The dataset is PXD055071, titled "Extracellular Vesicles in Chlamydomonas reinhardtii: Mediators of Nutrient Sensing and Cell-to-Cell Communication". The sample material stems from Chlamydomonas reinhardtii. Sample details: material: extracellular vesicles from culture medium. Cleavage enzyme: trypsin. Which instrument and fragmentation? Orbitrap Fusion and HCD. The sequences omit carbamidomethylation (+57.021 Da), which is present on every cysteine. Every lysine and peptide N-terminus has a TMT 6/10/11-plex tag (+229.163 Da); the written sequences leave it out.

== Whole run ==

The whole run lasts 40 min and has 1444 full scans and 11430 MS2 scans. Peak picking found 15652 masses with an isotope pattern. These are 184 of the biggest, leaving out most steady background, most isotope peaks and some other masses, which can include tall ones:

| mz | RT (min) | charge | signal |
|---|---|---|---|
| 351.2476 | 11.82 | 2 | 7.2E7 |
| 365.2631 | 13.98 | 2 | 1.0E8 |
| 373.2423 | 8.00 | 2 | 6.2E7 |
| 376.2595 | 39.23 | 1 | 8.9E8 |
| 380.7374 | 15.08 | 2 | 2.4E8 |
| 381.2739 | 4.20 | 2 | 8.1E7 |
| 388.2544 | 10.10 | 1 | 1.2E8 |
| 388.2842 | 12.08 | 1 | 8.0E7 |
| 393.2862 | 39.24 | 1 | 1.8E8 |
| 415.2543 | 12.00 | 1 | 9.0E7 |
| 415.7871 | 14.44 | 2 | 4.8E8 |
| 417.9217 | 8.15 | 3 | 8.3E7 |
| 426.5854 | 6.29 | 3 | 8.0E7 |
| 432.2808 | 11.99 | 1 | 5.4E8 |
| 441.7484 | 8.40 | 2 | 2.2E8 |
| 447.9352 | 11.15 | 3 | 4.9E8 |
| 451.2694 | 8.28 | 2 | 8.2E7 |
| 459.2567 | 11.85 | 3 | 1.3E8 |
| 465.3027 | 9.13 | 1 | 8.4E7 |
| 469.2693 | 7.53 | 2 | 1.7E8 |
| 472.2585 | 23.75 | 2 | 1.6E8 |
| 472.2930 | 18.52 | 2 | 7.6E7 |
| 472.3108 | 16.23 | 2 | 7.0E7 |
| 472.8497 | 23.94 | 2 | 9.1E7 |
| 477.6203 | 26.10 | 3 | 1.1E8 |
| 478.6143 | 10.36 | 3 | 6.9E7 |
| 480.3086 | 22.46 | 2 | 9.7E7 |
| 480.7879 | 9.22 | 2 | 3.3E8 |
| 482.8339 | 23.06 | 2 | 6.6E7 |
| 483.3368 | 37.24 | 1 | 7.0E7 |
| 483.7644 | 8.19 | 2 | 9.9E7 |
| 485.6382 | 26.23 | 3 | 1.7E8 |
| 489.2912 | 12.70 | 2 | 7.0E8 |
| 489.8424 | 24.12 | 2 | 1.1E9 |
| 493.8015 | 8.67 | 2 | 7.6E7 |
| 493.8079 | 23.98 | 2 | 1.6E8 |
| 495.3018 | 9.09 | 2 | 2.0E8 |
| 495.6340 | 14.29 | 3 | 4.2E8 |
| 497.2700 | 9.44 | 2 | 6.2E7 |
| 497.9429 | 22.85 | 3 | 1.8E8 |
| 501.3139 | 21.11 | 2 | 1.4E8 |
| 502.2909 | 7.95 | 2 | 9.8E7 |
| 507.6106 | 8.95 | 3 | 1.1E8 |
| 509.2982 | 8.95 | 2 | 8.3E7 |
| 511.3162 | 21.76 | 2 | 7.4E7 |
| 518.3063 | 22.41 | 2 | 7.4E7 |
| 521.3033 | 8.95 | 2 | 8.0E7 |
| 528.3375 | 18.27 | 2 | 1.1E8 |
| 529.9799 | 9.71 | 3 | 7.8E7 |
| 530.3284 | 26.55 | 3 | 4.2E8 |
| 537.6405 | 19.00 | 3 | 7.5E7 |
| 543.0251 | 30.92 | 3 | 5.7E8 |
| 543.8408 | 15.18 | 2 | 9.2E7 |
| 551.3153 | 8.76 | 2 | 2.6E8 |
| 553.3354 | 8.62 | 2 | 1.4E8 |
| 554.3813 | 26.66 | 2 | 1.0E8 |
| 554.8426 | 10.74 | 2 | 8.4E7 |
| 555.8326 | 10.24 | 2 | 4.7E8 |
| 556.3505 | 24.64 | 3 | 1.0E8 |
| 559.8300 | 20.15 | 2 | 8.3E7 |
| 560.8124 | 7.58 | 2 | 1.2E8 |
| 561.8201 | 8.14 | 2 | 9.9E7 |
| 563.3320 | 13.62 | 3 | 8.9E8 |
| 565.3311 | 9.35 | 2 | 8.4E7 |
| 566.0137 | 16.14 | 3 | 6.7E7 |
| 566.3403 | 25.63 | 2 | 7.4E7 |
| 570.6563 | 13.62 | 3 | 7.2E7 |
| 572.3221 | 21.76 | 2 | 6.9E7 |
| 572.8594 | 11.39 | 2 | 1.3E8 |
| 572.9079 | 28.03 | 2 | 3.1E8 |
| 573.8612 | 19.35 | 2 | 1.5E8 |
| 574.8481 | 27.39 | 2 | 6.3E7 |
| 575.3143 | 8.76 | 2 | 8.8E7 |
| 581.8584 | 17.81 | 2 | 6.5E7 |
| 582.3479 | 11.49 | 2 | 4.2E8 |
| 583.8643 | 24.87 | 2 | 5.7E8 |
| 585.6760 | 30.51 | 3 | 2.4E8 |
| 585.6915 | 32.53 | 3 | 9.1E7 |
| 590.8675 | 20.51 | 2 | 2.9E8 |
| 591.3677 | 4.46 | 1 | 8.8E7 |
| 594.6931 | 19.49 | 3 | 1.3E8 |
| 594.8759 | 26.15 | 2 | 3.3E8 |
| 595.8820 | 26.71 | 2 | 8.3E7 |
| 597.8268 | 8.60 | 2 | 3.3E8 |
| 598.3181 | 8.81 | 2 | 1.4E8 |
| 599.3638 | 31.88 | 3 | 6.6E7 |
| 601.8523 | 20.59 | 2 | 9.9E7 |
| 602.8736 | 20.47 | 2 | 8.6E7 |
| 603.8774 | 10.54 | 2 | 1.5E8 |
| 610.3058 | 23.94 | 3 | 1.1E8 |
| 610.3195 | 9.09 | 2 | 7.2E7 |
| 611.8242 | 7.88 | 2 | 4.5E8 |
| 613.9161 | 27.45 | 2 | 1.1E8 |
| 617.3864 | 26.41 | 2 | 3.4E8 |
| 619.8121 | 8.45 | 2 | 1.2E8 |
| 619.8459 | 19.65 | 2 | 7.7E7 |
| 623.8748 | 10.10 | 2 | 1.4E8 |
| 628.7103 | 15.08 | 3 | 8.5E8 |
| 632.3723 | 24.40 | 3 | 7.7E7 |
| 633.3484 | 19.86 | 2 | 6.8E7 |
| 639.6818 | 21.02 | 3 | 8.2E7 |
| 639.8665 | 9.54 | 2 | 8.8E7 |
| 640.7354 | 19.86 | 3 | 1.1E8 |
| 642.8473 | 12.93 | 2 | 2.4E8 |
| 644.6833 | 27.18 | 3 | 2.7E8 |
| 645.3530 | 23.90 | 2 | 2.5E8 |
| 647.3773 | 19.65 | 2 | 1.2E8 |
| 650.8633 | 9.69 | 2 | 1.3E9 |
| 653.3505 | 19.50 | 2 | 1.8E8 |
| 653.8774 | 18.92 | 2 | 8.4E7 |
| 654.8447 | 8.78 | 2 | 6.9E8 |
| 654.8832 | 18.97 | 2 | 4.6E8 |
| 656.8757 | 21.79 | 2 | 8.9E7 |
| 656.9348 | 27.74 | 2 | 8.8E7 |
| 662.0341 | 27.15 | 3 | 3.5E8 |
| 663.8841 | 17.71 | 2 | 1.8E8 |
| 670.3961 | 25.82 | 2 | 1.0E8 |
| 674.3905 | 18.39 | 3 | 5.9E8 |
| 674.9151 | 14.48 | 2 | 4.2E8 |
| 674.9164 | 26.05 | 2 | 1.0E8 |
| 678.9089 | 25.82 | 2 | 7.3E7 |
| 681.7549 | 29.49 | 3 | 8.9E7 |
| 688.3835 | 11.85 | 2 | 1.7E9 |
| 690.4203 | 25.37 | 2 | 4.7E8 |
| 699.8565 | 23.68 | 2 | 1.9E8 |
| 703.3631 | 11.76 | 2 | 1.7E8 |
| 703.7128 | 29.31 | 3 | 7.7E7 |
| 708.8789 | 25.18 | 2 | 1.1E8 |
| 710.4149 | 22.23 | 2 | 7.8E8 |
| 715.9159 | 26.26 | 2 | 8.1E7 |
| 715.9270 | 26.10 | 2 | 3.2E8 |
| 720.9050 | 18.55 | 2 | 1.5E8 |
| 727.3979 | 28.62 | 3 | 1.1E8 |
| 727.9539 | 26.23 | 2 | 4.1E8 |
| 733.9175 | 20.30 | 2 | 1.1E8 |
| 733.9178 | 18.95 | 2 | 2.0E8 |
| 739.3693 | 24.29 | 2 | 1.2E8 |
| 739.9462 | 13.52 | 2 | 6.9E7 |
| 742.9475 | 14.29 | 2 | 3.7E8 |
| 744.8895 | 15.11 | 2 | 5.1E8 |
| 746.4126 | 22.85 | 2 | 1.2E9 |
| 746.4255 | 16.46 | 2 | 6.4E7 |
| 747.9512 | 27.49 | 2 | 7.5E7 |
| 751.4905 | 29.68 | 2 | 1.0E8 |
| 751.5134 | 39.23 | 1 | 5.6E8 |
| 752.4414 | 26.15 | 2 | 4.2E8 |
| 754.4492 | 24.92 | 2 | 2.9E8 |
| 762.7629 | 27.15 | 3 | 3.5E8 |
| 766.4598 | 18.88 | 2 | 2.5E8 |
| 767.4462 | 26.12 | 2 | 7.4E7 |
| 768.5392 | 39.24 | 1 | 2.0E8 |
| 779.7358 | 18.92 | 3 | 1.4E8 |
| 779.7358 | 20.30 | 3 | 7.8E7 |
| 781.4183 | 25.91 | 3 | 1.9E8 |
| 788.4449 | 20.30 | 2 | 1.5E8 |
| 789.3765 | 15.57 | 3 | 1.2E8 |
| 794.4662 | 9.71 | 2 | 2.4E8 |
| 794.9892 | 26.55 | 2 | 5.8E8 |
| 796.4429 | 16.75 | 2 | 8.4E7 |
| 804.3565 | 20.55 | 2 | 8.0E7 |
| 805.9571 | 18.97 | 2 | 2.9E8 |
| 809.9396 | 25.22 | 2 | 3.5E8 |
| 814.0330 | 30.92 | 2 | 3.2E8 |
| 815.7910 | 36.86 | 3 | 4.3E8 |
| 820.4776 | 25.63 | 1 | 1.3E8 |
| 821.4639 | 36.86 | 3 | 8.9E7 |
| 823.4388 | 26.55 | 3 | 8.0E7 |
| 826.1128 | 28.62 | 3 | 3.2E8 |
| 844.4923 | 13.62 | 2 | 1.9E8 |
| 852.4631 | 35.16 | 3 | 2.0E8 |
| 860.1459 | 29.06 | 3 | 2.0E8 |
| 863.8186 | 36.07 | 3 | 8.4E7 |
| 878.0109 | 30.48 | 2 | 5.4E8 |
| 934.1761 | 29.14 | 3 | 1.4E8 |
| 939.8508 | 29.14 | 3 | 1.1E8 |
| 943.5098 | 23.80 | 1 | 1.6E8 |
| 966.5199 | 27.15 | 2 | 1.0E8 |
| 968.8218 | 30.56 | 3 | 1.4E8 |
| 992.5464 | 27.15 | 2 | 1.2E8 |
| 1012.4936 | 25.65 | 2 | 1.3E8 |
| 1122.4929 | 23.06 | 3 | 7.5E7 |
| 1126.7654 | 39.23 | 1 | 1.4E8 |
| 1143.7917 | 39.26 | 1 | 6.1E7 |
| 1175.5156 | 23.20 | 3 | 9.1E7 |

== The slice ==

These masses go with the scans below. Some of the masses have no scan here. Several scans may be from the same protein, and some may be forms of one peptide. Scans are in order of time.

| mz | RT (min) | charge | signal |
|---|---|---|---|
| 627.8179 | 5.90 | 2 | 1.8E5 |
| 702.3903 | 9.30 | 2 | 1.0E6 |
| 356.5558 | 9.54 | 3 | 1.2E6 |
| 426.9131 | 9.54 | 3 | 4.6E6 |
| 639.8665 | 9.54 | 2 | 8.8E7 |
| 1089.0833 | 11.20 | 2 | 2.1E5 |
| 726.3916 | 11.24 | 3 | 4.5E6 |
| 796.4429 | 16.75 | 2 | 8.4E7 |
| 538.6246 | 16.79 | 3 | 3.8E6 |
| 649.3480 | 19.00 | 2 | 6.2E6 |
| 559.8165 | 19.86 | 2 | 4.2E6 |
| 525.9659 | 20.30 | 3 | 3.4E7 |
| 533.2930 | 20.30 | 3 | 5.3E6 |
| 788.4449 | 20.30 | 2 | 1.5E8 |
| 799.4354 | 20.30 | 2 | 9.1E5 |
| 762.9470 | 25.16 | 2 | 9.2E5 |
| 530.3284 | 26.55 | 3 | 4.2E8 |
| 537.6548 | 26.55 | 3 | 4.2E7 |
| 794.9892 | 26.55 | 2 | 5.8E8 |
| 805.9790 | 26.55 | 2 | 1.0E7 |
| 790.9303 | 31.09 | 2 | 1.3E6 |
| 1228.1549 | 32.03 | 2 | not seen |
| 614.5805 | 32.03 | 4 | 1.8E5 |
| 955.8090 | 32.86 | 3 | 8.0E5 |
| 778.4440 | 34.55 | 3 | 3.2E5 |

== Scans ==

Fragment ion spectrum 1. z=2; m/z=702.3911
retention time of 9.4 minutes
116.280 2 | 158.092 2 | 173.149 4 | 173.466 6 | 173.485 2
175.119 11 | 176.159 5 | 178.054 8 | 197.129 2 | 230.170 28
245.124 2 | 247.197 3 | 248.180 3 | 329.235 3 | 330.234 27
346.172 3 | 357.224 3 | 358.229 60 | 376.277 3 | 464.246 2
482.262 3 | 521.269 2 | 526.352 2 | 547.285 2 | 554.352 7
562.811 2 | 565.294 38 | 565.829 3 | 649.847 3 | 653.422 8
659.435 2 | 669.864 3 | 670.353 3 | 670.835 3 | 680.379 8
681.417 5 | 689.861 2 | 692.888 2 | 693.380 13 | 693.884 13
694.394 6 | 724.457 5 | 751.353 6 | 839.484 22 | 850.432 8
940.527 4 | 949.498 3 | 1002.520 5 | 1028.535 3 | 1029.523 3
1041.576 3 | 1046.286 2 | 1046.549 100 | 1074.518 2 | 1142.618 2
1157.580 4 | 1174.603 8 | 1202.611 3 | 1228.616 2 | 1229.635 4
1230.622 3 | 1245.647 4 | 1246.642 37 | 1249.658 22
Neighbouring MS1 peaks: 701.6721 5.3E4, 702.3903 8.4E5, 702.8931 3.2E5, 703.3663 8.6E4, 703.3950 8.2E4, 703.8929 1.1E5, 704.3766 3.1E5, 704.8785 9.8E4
Fragment ions: 175.119 = y1, 464.246 = y4, 565.294 = y5, 751.353 = y7, 850.432 = y8, 949.498 = y9, 1046.549 = y10, 358.229 = b1, 554.352 = b3, 653.422 = b4, 724.457 = b5, 839.484 = b6, 940.527 = b7, 1041.576 = b8, 1142.618 = b9, 158.092 = y1-NH3, 245.124 = y2-NH3, 346.172 = y3-NH3, 547.285 = y5-H2O, 1028.535 = y10-H2O, 1029.523 = y10-NH3, 330.234 = a1, 526.352 = a3, 693.380 = prec-H2O 2+, 693.884 = prec-NH3 2+, 197.129 = int PV, 482.262 = int PVVAD, 230.170 = tag ion
Ranking: {"QPVVADTTTSR": 0.99}
Protein: ATP-binding cassette half-transporter cadmium sensitive 1 (Cds1, Q6VTH1)

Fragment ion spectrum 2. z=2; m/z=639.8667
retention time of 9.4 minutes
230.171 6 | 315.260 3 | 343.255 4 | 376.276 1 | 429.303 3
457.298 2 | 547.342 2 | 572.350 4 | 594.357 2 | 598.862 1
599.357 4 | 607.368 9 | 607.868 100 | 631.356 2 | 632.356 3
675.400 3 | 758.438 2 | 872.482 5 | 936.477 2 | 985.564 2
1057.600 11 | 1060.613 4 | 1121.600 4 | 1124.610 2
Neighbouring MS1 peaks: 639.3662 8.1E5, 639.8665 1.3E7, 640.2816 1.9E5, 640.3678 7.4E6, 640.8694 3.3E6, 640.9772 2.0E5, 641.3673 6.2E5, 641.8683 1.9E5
Fragment ions: 376.276 = y1, 547.342 = y3, 675.400 = y5, 936.477 = y7, 343.255 = b1, 457.298 = b2, 758.438 = y6-CH4SO, 872.482 = y7-CH4SO, 315.260 = a1, 429.303 = a2, 607.868 = prec-CH4SO 2+, 631.356 = prec-NH3 2+, 230.171 = tag ion
Ranking: {"INM(+15.99)GAGNK": 0.90}
Protein: Vegetative cell wall protein gp1 (GP1, Q9FPQ6)

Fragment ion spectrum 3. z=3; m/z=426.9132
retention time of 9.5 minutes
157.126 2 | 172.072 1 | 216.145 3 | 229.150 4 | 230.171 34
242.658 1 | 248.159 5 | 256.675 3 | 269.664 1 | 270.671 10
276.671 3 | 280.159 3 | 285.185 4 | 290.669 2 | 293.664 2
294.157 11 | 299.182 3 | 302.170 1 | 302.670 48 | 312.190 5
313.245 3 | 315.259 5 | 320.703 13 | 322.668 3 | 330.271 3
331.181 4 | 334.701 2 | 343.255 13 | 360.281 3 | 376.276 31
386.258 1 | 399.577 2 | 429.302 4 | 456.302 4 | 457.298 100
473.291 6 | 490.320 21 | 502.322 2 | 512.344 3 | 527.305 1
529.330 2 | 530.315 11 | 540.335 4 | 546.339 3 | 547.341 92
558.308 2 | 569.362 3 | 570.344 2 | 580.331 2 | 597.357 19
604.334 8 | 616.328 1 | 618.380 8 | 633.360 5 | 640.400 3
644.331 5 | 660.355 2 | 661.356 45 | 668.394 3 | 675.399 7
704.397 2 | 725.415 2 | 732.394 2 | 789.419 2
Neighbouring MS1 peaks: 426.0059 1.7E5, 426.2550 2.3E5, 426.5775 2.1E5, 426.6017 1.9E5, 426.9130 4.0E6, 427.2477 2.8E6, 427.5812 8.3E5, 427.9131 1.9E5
Same neutral mass as scan 2, in a different charge state and at about the same time. The peaks in common include scan 2's b1, b2, y1, y3 and y5.
Fragment ions: 376.276 = y1, 490.320 = y2, 547.341 = y3, 618.380 = y4, 675.399 = y5, 343.255 = b1, 457.298 = b2, 604.334 = b3, 661.356 = b4, 732.394 = b5, 789.419 = b6, 473.291 = y2-NH3, 529.330 = y3-H2O, 530.315 = y3-NH3, 540.335 = b3-CH4SO, 597.357 = b4-CH4SO, 644.331 = b4-NH3, 668.394 = b5-CH4SO, 725.415 = b6-CH4SO, 315.259 = a1, 429.302 = a2, 633.360 = a4, 704.397 = a5, 172.072 = int GN, 230.171 = tag ion
Ranking: {"INM(+15.99)GAGNK": 0.99}
Protein: Vegetative cell wall protein gp1 (GP1, Q9FPQ6)

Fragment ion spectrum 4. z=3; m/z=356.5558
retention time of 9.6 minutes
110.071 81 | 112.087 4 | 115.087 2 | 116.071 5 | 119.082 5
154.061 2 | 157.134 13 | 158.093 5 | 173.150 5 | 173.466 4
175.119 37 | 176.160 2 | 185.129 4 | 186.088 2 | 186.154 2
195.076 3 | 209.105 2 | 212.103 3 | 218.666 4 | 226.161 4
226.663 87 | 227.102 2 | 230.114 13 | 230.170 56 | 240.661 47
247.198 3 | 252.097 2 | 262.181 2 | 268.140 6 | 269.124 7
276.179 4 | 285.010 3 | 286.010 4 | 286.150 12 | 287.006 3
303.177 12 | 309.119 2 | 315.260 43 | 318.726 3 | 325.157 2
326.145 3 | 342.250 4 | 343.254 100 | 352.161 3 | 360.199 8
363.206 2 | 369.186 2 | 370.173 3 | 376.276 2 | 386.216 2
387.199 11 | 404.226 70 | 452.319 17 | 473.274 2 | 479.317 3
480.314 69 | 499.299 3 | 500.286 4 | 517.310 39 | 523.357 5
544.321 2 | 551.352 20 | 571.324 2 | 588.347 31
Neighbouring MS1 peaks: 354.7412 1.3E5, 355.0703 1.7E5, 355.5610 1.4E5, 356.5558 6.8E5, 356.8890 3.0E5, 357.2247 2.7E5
Fragment ions: 175.119 = y1, 303.177 = y2, 404.226 = y3, 517.310 = y4, 588.347 = y5, 363.206 = y6 2+, 343.254 = b1, 480.314 = b2, 240.661 = b2 2+, 551.352 = b3, 276.179 = b3 2+, 158.093 = y1-NH3, 286.150 = y2-NH3, 386.216 = y3-H2O, 387.199 = y3-NH3, 499.299 = y4-H2O, 500.286 = y4-NH3, 571.324 = y5-NH3, 315.260 = a1, 452.319 = a2, 523.357 = a3, 157.134 = int AI-CO, 185.129 = int AI, 209.105 = int HA, 212.103 = int TQ-H2O, 230.114 = int TQ, 110.071 = imm H, 112.087 = imm R-NH3, 230.170 = tag ion
Ranking: {"LHAITQR": 0.95}
Protein: Fungal lipase-type domain-containing protein (CHLRE_09g391838v5, A0A2K3DE69)

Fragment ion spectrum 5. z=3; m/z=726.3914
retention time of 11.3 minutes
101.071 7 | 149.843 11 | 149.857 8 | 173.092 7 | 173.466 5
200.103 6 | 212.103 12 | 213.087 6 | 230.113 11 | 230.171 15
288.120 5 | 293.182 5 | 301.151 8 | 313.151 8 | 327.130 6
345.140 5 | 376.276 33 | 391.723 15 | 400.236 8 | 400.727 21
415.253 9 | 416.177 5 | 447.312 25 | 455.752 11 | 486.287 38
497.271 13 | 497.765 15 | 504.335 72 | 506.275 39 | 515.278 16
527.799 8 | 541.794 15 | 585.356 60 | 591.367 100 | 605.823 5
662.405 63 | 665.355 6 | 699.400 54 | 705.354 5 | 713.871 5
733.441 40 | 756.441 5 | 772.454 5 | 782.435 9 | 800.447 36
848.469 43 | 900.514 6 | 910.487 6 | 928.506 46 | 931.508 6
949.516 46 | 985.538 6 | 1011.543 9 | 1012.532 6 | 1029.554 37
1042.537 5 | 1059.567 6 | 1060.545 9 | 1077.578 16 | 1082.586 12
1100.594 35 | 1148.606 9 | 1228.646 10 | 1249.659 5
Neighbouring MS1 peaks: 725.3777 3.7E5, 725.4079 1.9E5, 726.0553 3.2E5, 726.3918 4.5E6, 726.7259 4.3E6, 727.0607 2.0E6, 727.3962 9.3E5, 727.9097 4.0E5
Fragment ions: 376.276 = y1, 447.312 = y2, 504.335 = y3, 591.367 = y4, 662.405 = y5, 733.441 = y6, 848.469 = y7, 949.516 = y8, 1077.578 = y9, 1148.606 = y10, 1249.659 = y11, 415.253 = b2, 486.287 = b3, 585.356 = b4, 699.400 = b5, 800.447 = b6, 928.506 = b7, 1029.554 = b8, 1100.594 = b9, 1228.646 = b10, 931.508 = y8-H2O, 1059.567 = y9-H2O, 1060.545 = y9-NH3, 782.435 = b6-H2O, 910.487 = b7-H2O, 1011.543 = b8-H2O, 1012.532 = b8-NH3, 1082.586 = b9-H2O, 772.454 = a6, 900.514 = a7, 173.092 = int TA, 200.103 = int AQ, 212.103 = int TQ-H2O, 230.113 = int TQ, 288.120 = int TDA, 301.151 = int QTA, 327.130 = int QTD-H2O, 345.140 = int QTD, 416.177 = int AQTD, 101.071 = imm Q, 230.171 = tag ion
Ranking: {"NAAVNTQTAQTDAASGAK": 0.99}
Protein: Ysc84 actin-binding domain-containing protein (CHLRE_03g156250v5, A0A2K3DW14)

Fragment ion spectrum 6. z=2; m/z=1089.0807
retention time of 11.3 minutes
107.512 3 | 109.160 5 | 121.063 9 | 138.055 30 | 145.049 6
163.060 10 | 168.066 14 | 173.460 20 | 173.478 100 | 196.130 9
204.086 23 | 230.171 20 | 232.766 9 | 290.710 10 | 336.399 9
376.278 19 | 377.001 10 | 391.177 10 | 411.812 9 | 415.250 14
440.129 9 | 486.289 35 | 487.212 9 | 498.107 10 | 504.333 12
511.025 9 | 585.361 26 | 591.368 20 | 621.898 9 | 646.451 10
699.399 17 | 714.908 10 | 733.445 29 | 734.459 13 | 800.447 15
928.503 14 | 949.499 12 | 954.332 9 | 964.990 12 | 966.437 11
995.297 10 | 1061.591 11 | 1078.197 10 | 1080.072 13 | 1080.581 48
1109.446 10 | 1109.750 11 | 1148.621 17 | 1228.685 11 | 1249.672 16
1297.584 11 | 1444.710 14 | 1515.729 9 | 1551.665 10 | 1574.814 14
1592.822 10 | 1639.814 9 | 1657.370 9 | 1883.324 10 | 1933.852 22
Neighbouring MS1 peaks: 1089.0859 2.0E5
Same neutral mass as scan 5, at another charge and at about the same time. Shared peaks include that scan's b7, y1, y3, y4, y6, y8, y10 and y11.
Fragment ions: 376.278 = y1, 504.333 = y3, 591.368 = y4, 733.445 = y6, 949.499 = y8, 1148.621 = y10, 1249.672 = y11, 1592.822 = y14, 415.250 = b2, 486.289 = b3, 585.361 = b4, 699.399 = b5, 800.447 = b6, 928.503 = b7, 1444.710 = b12, 1574.814 = y14-H2O, 1080.072 = prec-H2O 2+, 1080.581 = prec-NH3 2+, 230.171 = tag ion
Ranking: {"NAAVNTQTAQTDAASGAK": 0.99}
Protein: Ysc84 actin-binding domain-containing protein (CHLRE_03g156250v5, A0A2K3DW14)

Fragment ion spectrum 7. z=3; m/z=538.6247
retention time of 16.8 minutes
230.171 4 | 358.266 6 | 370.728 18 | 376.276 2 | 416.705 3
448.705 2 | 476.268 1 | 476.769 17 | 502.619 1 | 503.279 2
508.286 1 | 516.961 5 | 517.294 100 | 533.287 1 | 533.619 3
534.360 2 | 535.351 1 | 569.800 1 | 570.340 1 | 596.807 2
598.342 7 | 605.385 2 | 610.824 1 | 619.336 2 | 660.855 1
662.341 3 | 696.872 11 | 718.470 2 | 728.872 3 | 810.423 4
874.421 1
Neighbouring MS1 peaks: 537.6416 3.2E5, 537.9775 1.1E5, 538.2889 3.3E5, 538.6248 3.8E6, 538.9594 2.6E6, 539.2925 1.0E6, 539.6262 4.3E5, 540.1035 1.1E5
Fragment ions: 376.276 = y1, 605.385 = y4, 718.470 = y5, 476.769 = y7 2+, 569.800 = y9 2+, 619.336 = y10 2+, 662.341 = b4, 358.266 = y1-H2O, 610.824 = y10-NH3 2+, 598.342 = b4-CH4SO, 517.294 = prec-CH4SO 3+, 230.171 = tag ion
Ranking: {"M(+15.99)VGEPDIAGTK and a sodium ion in place of a proton (+21.982 Da), position not fixed by the fragments": 0.90}
Protein: Vegetative cell wall protein gp1 (GP1, Q9FPQ6)

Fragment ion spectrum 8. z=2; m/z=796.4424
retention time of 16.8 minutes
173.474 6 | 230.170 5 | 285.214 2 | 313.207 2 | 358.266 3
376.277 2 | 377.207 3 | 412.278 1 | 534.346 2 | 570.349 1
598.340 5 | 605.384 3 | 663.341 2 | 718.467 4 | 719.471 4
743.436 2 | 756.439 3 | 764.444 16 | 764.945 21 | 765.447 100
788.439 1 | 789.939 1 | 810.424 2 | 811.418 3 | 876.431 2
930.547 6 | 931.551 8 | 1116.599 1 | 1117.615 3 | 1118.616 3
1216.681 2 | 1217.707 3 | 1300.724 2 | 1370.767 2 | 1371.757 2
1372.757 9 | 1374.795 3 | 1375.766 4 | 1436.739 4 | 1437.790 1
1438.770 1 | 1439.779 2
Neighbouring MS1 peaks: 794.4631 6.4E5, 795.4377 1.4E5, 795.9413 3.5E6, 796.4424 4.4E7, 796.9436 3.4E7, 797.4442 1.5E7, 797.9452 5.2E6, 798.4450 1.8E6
Relative to scan 7, the neutral mass is about 21.98 Da lighter. Shared peaks include scan 7's y1, y4 and y5.
Fragment ions: 376.277 = y1, 534.346 = y3, 605.384 = y4, 718.467 = y5, 930.547 = y7, 377.207 = b1, 358.266 = y1-H2O, 412.278 = b2-CH4SO, 598.340 = b4-CH4SO, 810.424 = b6-CH4SO, 764.444 = prec-CH4SO 2+, 230.170 = tag ion, 764.945 = prec-CH4SO 2+ isotope
Ranking: {"M(+15.99)VGEPDIAGTK": 0.90}
Protein: Vegetative cell wall protein gp1 (GP1, Q9FPQ6)

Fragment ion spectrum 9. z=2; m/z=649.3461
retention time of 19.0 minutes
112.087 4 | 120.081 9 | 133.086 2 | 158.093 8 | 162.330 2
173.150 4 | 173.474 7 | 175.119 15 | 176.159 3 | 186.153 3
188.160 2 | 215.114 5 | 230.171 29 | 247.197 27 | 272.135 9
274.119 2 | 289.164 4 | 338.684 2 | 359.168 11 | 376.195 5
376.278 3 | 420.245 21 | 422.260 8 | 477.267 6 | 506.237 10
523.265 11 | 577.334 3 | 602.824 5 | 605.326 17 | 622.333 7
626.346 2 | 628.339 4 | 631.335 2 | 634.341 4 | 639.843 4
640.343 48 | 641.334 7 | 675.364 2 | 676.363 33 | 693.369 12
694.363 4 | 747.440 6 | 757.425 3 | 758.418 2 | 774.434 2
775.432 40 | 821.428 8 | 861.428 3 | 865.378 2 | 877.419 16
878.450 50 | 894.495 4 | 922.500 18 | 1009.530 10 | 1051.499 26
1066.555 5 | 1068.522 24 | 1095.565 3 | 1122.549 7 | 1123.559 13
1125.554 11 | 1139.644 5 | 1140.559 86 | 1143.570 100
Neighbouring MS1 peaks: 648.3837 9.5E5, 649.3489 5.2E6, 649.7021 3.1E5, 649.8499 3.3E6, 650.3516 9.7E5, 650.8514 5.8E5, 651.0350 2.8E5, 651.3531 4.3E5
Fragment ions: 175.119 = y1, 289.164 = y3, 376.195 = y4, 523.265 = y5, 622.333 = y6, 693.369 = y7, 821.428 = y8, 878.450 = y9, 420.245 = b1, 477.267 = b2, 605.326 = b3, 676.363 = b4, 775.432 = b5, 922.500 = b6, 1009.530 = b7, 1066.555 = b8, 158.093 = y1-NH3, 215.114 = y2-NH3, 272.135 = y3-NH3, 359.168 = y4-NH3, 506.237 = y5-NH3, 675.364 = y7-H2O, 861.428 = y9-NH3, 757.425 = b5-H2O, 577.334 = a3, 747.440 = a5, 640.343 = prec-H2O 2+, 112.087 = imm R-NH3, 120.081 = imm F, 230.171 = tag ion
Ranking: {"W(+3.99)GQAVFSGGR": 0.90}
Protein: Vegetative cell wall protein gp1 (GP1, Q9FPQ6)

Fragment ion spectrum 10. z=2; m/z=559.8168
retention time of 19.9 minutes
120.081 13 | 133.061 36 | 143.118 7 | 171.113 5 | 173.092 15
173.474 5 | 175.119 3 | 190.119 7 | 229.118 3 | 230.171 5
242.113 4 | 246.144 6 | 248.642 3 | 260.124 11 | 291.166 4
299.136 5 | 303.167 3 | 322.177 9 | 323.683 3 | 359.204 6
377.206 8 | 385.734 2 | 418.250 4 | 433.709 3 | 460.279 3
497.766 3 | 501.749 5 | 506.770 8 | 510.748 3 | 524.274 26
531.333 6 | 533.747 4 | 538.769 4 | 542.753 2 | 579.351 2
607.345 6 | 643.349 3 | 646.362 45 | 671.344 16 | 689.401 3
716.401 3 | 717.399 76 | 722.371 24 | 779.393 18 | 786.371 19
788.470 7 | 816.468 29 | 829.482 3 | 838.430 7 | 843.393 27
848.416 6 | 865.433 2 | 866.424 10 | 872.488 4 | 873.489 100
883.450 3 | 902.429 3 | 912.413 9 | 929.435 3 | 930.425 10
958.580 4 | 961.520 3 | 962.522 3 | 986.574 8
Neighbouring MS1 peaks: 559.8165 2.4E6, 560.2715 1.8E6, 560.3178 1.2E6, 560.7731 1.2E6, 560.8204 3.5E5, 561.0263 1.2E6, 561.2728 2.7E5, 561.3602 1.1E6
Fragment ions: 133.061 = y1, 246.144 = y2, 303.167 = y3, 418.250 = b2, 531.333 = b3, 646.362 = b4, 717.399 = b5, 816.468 = b6, 873.489 = b7, 986.574 = b8, 229.118 = y2-NH3, 689.401 = a5, 788.470 = a6, 958.580 = a8, 143.118 = int AV-CO, 171.113 = int AV, 230.171 = tag ion
Ranking: {"TSIDAVGLN": 0.99}
Protein: Vegetative cell wall protein gp1 (GP1, Q9FPQ6)

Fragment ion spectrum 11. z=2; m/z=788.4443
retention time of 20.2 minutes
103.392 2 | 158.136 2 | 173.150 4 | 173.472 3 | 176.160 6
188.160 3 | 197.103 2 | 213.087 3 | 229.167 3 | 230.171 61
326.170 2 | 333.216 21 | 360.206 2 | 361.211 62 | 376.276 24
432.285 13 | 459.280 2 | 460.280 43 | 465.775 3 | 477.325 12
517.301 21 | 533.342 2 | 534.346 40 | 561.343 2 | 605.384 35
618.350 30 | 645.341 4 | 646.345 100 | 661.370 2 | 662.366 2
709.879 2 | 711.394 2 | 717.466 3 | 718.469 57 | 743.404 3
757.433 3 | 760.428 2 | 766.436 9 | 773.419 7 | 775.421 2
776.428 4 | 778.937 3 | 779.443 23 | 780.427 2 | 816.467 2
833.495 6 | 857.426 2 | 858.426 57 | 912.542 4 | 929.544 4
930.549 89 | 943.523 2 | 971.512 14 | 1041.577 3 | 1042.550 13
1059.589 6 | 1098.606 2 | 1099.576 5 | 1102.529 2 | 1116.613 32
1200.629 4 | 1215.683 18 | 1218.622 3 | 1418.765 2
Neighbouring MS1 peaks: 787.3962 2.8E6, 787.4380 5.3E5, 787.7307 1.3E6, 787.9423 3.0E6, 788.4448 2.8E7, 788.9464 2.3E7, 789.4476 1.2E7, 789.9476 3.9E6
Compared with scan 8, the neutral mass is about 16.00 Da lighter. Recurring here: that scan's y1, y3, y4, y5 and y7. Moved by the same mass: scan 8's b1 to 361.211.
Fragment ions: 376.276 = y1, 477.325 = y2, 534.346 = y3, 605.384 = y4, 718.469 = y5, 833.495 = y6, 930.549 = y7, 465.775 = y7 2+, 1059.589 = y8, 1116.613 = y9, 1215.683 = y10, 361.211 = b1, 460.280 = b2, 517.301 = b3, 646.345 = b4, 743.404 = b5, 858.426 = b6, 971.512 = b7, 1042.550 = b8, 1099.576 = b9, 816.467 = y6-NH3, 912.542 = y7-H2O, 1041.577 = y8-H2O, 1098.606 = y9-H2O, 333.216 = a1, 432.285 = a2, 618.350 = a4, 779.443 = prec-H2O 2+, 213.087 = int PD, 326.170 = int PDI, 230.171 = tag ion
Ranking: {"MVGEPDIAGTK": 0.99}
Protein: Vegetative cell wall protein gp1 (GP1, Q9FPQ6)

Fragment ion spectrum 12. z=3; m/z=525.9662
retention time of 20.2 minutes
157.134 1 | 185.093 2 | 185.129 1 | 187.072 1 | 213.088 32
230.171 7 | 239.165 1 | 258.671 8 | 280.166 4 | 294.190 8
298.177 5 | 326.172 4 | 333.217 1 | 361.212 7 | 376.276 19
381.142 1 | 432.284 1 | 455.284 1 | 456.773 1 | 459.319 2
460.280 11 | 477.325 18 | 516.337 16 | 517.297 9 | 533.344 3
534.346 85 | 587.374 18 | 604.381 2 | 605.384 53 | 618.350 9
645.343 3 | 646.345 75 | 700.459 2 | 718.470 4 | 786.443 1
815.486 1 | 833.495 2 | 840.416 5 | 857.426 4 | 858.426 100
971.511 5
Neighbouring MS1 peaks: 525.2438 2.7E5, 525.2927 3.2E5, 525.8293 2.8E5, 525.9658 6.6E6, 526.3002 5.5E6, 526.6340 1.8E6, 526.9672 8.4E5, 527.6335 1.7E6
Same neutral mass as scan 11, in a different charge state and at about the same time. The peaks in common include that scan's b6, b7, y1, y2, y3, y4, y5 and y6.
Fragment ions: 376.276 = y1, 477.325 = y2, 239.165 = y2 2+, 534.346 = y3, 605.384 = y4, 718.470 = y5, 833.495 = y6, 361.212 = b1, 460.280 = b2, 517.297 = b3, 646.345 = b4, 858.426 = b6, 971.511 = b7, 459.319 = y2-H2O, 516.337 = y3-H2O, 258.671 = y3-H2O 2+, 587.374 = y4-H2O, 294.190 = y4-H2O 2+, 700.459 = y5-H2O, 815.486 = y6-H2O, 456.773 = y7-H2O 2+, 840.416 = b6-H2O, 333.217 = a1, 432.284 = a2, 618.350 = a4, 157.134 = int IA-CO, 185.093 = int PD-CO, 185.129 = int IA, 187.072 = int GE, 213.088 = int PD, 326.172 = int PDI, 230.171 = tag ion
Ranking: {"MVGEPDIAGTK": 0.99}
Protein: Vegetative cell wall protein gp1 (GP1, Q9FPQ6)

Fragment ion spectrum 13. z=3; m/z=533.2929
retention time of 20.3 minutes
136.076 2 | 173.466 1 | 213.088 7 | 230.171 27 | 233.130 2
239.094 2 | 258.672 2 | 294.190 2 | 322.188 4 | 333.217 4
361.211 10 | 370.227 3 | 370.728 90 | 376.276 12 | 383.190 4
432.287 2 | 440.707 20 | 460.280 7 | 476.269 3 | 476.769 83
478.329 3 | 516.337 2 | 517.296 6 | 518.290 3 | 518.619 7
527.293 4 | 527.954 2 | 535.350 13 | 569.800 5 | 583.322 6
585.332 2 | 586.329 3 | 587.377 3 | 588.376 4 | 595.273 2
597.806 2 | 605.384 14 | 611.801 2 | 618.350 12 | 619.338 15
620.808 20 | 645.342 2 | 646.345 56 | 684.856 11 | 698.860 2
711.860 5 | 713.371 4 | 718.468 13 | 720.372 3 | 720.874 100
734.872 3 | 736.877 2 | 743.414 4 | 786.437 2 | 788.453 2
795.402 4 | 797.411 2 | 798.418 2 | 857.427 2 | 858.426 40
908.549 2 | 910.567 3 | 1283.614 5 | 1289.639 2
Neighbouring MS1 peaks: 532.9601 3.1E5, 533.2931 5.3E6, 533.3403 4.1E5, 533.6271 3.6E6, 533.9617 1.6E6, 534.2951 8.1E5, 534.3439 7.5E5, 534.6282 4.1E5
Compared with scan 7, the neutral mass is about 16.00 Da lighter. The peaks in common include that scan's y1, y4, y5, y7 2+, y9 2+ and y10 2+. Shifted by that mass: that scan's b4 to 646.345.
Fragment ions: 376.276 = y1, 605.384 = y4, 718.468 = y5, 476.769 = y7 2+, 569.800 = y9 2+, 619.338 = y10 2+, 361.211 = b1, 460.280 = b2, 517.296 = b3, 646.345 = b4, 516.337 = y3-H2O, 258.672 = y3-H2O 2+, 587.377 = y4-H2O, 294.190 = y4-H2O 2+, 333.217 = a1, 432.287 = a2, 618.350 = a4, 527.293 = prec-H2O 3+, 230.171 = tag ion
Ranking: {"MVGEPDIAGTK plus a sodium ion in place of a proton (+21.982 Da), site not determined": 0.90}
Protein: Vegetative cell wall protein gp1 (GP1, Q9FPQ6)

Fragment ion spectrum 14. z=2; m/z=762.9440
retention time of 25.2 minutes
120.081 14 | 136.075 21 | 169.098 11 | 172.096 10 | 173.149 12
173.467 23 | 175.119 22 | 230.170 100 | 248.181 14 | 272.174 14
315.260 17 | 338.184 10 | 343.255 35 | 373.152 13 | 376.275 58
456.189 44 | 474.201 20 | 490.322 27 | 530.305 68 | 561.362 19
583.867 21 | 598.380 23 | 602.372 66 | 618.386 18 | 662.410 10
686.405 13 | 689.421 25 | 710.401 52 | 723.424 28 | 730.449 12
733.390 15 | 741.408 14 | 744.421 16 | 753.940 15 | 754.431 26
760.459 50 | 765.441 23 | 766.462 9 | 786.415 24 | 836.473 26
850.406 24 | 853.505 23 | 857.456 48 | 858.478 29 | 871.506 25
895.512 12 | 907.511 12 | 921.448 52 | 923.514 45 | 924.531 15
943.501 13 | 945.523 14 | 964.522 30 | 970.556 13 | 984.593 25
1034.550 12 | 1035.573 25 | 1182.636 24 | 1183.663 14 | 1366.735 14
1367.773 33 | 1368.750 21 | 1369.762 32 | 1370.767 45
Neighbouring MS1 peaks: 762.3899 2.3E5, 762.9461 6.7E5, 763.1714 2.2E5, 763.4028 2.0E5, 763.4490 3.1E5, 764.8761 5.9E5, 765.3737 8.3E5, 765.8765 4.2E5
Fragment ions: 376.275 = y1, 602.372 = y3, 765.441 = y4, 836.473 = y5, 907.511 = y6, 964.522 = y7, 1035.573 = y8, 1182.636 = y9, 343.255 = b1, 490.322 = b2, 561.362 = b3, 618.386 = b4, 689.421 = b5, 760.459 = b6, 923.514 = b7, 315.260 = a1, 753.940 = prec-H2O 2+, 754.431 = prec-NH3 2+, 120.081 = imm F, 136.075 = imm Y, 230.170 = tag ion
Ranking: {"LFAGAAYPEK": 0.99}
Protein: Radial spoke head protein 9 homolog (RSP9, Q27YU5)

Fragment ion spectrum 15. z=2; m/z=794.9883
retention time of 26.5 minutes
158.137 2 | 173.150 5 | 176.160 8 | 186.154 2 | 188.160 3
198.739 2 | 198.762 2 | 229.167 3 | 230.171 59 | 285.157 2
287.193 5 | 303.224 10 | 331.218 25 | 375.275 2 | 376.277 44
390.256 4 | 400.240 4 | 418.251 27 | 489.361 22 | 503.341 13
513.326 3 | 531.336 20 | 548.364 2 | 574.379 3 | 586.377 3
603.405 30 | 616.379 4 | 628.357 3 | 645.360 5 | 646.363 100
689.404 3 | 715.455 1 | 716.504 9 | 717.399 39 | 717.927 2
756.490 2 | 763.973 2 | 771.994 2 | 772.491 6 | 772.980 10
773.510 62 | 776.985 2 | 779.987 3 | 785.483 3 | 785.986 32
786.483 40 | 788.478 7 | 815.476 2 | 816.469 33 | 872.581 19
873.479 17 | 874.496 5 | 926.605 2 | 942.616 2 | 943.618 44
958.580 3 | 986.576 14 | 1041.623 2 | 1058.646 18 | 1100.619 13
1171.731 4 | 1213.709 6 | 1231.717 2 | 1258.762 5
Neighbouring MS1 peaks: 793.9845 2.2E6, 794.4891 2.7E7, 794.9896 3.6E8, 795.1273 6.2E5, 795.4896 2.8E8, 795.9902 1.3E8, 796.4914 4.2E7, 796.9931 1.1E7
Relative to scan 10, the neutral mass is about 470.34 Da heavier. Recurring here: that scan's b2, b3, b4, b5, b6 and b8. Shifted by that mass: that scan's y1 to 603.405 (y3 here), y3 to 773.510 (y5 here).
Fragment ions: 376.277 = y1, 489.361 = y2, 603.405 = y3, 773.510 = y5, 872.581 = y6, 943.618 = y7, 1058.646 = y8, 1171.731 = y9, 1258.762 = y10, 331.218 = b1, 418.251 = b2, 531.336 = b3, 646.363 = b4, 717.399 = b5, 816.469 = b6, 986.576 = b8, 1100.619 = b9, 1213.709 = b10, 756.490 = y5-NH3, 1041.623 = y8-NH3, 400.240 = b2-H2O, 513.326 = b3-H2O, 628.357 = b4-H2O, 303.224 = a1, 390.256 = a2, 503.341 = a3, 689.404 = a5, 788.478 = a6, 958.580 = a8, 785.986 = prec-H2O 2+, 786.483 = prec-NH3 2+, 285.157 = int GLN, 230.171 = tag ion
Ranking: {"TSIDAVGLNLK": 0.99}
Protein: Vegetative cell wall protein gp1 (GP1, Q9FPQ6)

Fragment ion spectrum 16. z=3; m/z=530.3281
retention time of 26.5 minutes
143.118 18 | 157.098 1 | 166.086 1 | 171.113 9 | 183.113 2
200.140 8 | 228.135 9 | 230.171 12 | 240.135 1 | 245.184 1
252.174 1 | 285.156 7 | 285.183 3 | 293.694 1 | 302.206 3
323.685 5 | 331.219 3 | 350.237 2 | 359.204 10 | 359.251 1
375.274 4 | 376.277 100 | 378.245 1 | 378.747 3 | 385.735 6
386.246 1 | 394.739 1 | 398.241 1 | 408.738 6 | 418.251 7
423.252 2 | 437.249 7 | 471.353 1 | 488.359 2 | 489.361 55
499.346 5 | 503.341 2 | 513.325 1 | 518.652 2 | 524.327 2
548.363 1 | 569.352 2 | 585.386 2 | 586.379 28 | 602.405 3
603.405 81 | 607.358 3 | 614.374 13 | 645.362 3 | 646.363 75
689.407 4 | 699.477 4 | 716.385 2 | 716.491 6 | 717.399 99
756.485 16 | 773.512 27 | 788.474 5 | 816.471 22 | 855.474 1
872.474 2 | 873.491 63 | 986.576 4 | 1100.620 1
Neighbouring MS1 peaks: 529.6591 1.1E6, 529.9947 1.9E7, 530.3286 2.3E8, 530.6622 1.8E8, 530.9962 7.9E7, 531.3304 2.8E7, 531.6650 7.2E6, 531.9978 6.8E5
The same neutral mass as scan 15, in a different charge state and at about the same time. Shared peaks include scan 15's b5, b6, b8, b9, y1, y2, y3 and y5.
Fragment ions: 376.277 = y1, 489.361 = y2, 245.184 = y2 2+, 603.405 = y3, 302.206 = y3 2+, 716.491 = y4, 773.512 = y5, 331.219 = b1, 418.251 = b2, 646.363 = b4, 717.399 = b5, 816.471 = b6, 873.491 = b7, 986.576 = b8, 1100.620 = b9, 359.251 = y1-NH3, 471.353 = y2-H2O, 586.379 = y3-NH3, 293.694 = y3-NH3 2+, 350.237 = y4-NH3 2+, 756.485 = y5-NH3, 378.747 = y5-NH3 2+, 513.325 = b3-H2O, 855.474 = b7-H2O, 503.341 = a3, 689.407 = a5, 788.474 = a6, 524.327 = prec-H2O 3+, 143.118 = int AV-CO, 157.098 = int VG, 171.113 = int AV, 200.140 = int LN-CO, 228.135 = int LN, 285.156 = int GLN, 398.241 = int GLNL, 230.171 = tag ion
Ranking: {"TSIDAVGLNLK": 0.99}
Protein: Vegetative cell wall protein gp1 (GP1, Q9FPQ6)

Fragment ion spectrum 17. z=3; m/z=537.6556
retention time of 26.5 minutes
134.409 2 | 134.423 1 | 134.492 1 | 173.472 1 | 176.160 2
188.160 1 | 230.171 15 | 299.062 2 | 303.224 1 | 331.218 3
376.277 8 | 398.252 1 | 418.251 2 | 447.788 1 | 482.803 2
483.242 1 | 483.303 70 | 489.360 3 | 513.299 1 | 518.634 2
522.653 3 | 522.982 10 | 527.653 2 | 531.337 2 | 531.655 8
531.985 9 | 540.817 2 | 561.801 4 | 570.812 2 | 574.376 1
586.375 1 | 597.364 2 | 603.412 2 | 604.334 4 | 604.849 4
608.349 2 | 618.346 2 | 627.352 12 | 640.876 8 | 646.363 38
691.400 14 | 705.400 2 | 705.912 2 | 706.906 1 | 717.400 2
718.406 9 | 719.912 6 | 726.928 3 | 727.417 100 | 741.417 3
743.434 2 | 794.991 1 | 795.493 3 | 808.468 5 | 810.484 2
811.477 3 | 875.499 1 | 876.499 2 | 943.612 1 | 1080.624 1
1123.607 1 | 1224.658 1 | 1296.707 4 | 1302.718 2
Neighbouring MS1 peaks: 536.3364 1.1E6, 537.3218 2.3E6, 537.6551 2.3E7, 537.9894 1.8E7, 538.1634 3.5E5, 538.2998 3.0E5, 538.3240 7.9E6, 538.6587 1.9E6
Fragment ions: nothing assigned
Ranking: no confident match

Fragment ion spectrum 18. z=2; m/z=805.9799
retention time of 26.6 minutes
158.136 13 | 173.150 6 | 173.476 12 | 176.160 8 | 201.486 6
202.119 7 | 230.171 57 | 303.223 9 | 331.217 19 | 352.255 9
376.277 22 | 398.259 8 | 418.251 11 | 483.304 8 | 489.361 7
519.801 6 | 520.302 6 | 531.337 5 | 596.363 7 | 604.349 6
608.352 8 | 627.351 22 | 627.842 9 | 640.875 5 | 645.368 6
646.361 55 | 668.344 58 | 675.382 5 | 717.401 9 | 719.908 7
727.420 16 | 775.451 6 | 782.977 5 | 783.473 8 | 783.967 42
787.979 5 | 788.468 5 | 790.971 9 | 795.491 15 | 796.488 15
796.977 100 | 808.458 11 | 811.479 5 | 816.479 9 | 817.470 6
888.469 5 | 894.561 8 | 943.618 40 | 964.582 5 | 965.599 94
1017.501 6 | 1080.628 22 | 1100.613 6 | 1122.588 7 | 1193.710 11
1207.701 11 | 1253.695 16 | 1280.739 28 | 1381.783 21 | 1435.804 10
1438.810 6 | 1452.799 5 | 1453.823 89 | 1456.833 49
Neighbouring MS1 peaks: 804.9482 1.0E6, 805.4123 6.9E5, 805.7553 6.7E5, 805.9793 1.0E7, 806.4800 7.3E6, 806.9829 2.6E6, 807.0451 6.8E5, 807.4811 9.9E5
Fragment ions: nothing assigned
Ranking: none found

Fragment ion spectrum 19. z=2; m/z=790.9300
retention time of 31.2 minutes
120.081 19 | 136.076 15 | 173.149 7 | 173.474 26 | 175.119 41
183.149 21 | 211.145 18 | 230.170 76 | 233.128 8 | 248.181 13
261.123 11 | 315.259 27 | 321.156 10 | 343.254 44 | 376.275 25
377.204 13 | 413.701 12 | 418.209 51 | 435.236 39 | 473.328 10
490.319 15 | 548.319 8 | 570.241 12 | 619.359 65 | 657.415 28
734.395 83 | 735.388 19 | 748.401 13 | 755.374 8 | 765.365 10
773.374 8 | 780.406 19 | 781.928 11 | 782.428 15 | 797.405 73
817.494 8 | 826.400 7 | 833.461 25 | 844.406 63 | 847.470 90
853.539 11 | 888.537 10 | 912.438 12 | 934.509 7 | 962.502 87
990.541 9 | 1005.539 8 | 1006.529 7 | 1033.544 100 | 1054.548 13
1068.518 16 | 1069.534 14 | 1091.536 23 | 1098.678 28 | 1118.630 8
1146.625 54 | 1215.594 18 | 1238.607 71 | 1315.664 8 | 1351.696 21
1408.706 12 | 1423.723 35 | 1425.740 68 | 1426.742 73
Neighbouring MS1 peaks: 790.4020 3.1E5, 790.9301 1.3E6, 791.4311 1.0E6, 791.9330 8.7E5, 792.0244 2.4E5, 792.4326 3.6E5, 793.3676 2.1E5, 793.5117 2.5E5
Fragment ions: 175.119 = y1, 435.236 = y3, 548.319 = y4, 748.401 = y6, 847.470 = y7, 1091.536 = y9, 1238.607 = y10, 343.254 = b1, 490.319 = b2, 619.359 = b3, 734.395 = b4, 833.461 = b5, 962.502 = b6, 1033.544 = b7, 1146.625 = b8, 321.156 = y2-NH3, 418.209 = y3-NH3, 315.259 = a1, 934.509 = a6, 1118.630 = a8, 781.928 = prec-H2O 2+, 183.149 = int IP-CO, 211.145 = int IP, 233.128 = int PY-CO, 261.123 = int PY, 120.081 = imm F, 136.076 = imm Y, 230.170 = tag ion, 782.428 = prec-H2O 2+ isotope
Ranking: {"LFEDVEAIPYR": 0.99}
Protein: TIR domain-containing protein (CHLRE_01g054550v5, A0A2K3E8A0)

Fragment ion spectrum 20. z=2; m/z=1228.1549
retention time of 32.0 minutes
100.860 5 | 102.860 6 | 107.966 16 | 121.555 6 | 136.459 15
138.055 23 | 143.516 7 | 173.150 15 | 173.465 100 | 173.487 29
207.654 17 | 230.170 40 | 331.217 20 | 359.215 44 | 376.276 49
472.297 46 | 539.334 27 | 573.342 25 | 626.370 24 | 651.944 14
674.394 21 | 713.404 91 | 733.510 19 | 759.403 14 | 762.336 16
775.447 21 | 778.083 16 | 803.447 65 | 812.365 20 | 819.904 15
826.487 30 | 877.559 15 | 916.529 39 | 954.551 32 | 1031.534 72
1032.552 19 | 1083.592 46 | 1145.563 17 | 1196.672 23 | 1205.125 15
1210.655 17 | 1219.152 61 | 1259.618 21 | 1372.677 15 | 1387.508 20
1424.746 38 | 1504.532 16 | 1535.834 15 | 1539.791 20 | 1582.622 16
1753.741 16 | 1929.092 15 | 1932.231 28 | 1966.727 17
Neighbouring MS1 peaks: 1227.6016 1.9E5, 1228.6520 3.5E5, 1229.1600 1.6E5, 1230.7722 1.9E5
Fragment ions: 376.276 = y1, 539.334 = y2, 626.370 = y3, 713.404 = y4, 826.487 = y5, 954.551 = y6, 1083.592 = y7, 1196.672 = y8, 1424.746 = y10, 1539.791 = y11, 359.215 = b1, 472.297 = b2, 573.342 = b3, 674.394 = b4, 803.447 = b5, 916.529 = b6, 1031.534 = b7, 1259.618 = b9, 331.217 = a1, 1219.152 = prec-H2O 2+, 230.170 = tag ion
Ranking: {"ELTTEIDNNIEQISSYK": 0.99}
Protein: Keratin, type I cytoskeletal 10 (KRT10, P13645, Homo sapiens) (or a close relative), a common contaminant

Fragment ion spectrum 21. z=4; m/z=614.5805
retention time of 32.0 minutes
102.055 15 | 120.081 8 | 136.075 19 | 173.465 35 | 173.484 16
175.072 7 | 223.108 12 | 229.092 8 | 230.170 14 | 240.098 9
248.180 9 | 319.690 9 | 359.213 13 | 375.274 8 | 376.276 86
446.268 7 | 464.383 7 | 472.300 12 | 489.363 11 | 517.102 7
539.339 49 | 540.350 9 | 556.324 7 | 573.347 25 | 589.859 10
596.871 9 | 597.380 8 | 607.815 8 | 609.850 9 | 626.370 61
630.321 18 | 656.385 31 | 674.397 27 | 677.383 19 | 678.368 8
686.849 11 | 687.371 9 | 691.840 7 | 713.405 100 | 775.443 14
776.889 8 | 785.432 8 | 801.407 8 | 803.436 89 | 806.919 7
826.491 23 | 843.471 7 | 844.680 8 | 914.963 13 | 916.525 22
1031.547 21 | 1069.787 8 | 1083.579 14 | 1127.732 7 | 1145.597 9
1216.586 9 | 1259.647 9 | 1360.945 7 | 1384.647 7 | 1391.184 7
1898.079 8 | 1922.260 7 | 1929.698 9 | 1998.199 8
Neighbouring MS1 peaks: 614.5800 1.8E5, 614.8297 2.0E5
The same neutral mass as scan 20, in a different charge state and at about the same time. Recurring here: that scan's b6, b7, y1, y2, y3, y4, y5 and y7.
Fragment ions: 376.276 = y1, 539.339 = y2, 626.370 = y3, 713.405 = y4, 826.491 = y5, 1083.579 = y7, 359.213 = b1, 472.300 = b2, 573.347 = b3, 674.397 = b4, 803.436 = b5, 916.525 = b6, 1031.547 = b7, 1145.597 = b8, 1259.647 = b9, 656.385 = b4-H2O, 785.432 = b5-H2O, 775.443 = a5, 175.072 = int SS, 229.092 = int NN, 102.055 = imm E, 136.075 = imm Y, 230.170 = tag ion
Ranking: {"ELTTEIDNNIEQISSYK": 0.99}
Protein: Keratin, type I cytoskeletal 10 (KRT10, P13645, Homo sapiens) (or a close relative), a common contaminant

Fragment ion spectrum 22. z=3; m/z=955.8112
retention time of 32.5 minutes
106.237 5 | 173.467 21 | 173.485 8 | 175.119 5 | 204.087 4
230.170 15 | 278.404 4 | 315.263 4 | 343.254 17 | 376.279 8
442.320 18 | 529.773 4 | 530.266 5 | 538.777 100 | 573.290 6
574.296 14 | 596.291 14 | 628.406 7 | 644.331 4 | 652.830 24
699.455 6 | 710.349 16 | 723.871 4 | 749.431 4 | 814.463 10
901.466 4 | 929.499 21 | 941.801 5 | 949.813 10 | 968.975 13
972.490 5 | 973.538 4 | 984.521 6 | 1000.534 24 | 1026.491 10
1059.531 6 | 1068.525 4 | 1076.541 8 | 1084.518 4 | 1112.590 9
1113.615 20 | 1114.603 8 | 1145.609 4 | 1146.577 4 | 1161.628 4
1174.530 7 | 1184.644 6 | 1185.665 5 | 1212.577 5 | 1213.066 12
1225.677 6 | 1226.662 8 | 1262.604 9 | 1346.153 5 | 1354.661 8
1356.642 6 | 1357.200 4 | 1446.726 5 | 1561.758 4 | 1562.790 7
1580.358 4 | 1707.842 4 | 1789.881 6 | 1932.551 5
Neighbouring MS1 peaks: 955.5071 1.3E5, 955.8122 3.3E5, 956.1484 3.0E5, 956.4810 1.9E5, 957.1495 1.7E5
Fragment ions: 175.119 = y1, 574.296 = y6, 1076.541 = y11, 538.777 = y11 2+, 596.291 = y12 2+, 652.830 = y13 2+, 710.349 = y14 2+, 968.975 = y19 2+, 1026.491 = y20 2+, 1212.577 = y23 2+, 343.254 = b1, 442.320 = b2, 628.406 = b3, 814.463 = b5, 929.499 = b6, 1000.534 = b7, 1113.615 = b8, 1184.644 = b9, 1446.726 = b11, 1561.758 = b12, 1789.881 = b14, 1146.577 = b19 2+, 1346.153 = b24 2+, 901.466 = y9-NH3, 1059.531 = y11-NH3, 529.773 = y11-H2O 2+, 530.266 = y11-NH3 2+, 1174.530 = y12-NH3, 315.263 = a1, 949.813 = prec-H2O 3+, 230.170 = tag ion
Ranking: {"LVWADDAIAFDDLN(+0.98)GTSTRPGSASR": 0.99}
Protein: Vegetative cell wall protein gp1 (GP1, Q9FPQ6)

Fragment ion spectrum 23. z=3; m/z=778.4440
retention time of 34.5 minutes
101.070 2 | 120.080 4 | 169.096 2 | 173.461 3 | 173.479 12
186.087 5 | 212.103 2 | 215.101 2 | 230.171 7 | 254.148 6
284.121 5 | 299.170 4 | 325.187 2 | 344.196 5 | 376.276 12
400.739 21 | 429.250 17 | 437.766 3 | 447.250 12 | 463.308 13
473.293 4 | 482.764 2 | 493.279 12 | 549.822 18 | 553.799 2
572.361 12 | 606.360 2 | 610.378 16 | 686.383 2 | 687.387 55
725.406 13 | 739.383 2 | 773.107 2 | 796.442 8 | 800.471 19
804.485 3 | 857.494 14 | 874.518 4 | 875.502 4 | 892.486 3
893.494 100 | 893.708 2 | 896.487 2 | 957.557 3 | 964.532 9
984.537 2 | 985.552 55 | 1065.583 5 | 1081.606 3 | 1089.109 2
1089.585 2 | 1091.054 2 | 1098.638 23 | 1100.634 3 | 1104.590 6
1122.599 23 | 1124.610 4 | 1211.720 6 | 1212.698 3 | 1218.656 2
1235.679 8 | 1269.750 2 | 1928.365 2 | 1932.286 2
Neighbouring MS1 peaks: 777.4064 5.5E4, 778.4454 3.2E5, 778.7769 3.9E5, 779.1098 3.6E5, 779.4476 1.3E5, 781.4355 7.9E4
Fragment ions: 376.276 = y1, 463.308 = y2, 610.378 = y3, 725.406 = y4, 796.442 = y5, 893.494 = y6, 447.250 = y6 2+, 964.532 = y7, 482.764 = y7 2+, 1065.583 = y8, 1122.599 = y9, 1235.679 = y10, 473.293 = b3, 572.361 = b4, 687.387 = b5, 800.471 = b6, 857.494 = b7, 985.552 = b8, 1098.638 = b9, 1211.720 = b10, 1104.590 = y9-H2O, 1218.656 = y10-NH3, 1081.606 = b9-NH3, 957.557 = a8, 169.096 = int AP, 186.087 = int GQ, 215.101 = int VD, 299.170 = int LGQ, 101.070 = imm Q, 120.080 = imm F, 230.171 = tag ion
Ranking: {"TAAVDLGQLIGTAPADFSK": 0.99}
Protein: TIR domain-containing protein (CHLRE_01g054550v5, A0A2K3E8A0)

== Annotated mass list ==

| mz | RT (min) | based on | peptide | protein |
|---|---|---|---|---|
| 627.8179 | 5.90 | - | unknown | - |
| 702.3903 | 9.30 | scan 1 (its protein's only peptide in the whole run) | QPVVADTTTSR | Cds1 (rests on one peptide) |
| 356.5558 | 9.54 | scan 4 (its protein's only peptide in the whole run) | LHAITQR | Fungal lipase-type domain-containing protein (A0A2K3DE69) (rests on one peptide) |
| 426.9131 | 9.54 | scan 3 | INM(+15.99)GAGNK | GP1 |
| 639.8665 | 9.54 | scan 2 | INM(+15.99)GAGNK | GP1 |
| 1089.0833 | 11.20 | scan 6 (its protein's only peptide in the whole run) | NAAVNTQTAQTDAASGAK | Ysc84 actin-binding domain-containing protein (A0A2K3DW14) (rests on one peptide) |
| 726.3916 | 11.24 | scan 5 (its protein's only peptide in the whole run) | NAAVNTQTAQTDAASGAK | Ysc84 actin-binding domain-containing protein (A0A2K3DW14) (rests on one peptide) |
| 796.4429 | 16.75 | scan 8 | M(+15.99)VGEPDIAGTK | GP1 |
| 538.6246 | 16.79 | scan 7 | M(+15.99)VGEPDIAGTK with a sodium ion in place of a proton (+21.982 Da) (unlocalised) | GP1 |
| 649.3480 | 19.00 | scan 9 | W(+3.99)GQAVFSGGR | GP1 |
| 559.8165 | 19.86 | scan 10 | TSIDAVGLN | GP1 |
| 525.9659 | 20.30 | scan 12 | MVGEPDIAGTK | GP1 |
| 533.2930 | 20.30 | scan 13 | MVGEPDIAGTK with a sodium ion in place of a proton (+21.982 Da) (unlocalised) | GP1 |
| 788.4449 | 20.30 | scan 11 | MVGEPDIAGTK | GP1 |
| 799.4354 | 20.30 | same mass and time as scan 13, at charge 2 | MVGEPDIAGTK with a sodium ion in place of a proton (+21.982 Da); the site is not settled | GP1 |
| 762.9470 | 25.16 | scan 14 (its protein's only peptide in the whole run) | LFAGAAYPEK | RSP9 (rests on one peptide) |
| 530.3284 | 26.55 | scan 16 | TSIDAVGLNLK | GP1 |
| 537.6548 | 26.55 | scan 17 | unknown | - |
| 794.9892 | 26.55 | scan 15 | TSIDAVGLNLK | GP1 |
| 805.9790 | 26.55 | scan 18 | unknown | - |
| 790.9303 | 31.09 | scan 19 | LFEDVEAIPYR | TIR domain-containing protein (A0A2K3E8A0) |
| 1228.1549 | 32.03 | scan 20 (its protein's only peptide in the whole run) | ELTTEIDNNIEQISSYK | KRT10 of Homo sapiens (or a close relative), a contaminant (rests on one peptide) |
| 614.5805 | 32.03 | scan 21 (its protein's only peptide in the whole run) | ELTTEIDNNIEQISSYK | KRT10 of Homo sapiens (or a close relative), a contaminant (rests on one peptide) |
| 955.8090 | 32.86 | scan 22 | LVWADDAIAFDDLN(+0.98)GTSTRPGSASR | GP1 |
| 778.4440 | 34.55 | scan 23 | TAAVDLGQLIGTAPADFSK | TIR domain-containing protein (A0A2K3E8A0) |

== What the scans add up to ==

- Scans 2, 3, 7, 8, 9, 10, 11, 12, 13, 15, 16 and 22: 6 peptides of Vegetative cell wall protein gp1 (GP1, Q9FPQ6). These scans cover residues 386-421, 439-448, 534-541 and 545-555 of its 555 residues.
- Scans 19 and 23: 2 peptides of TIR domain-containing protein (CHLRE_01g054550v5, A0A2K3E8A0). These scans cover residues 316-345 of its 950 residues.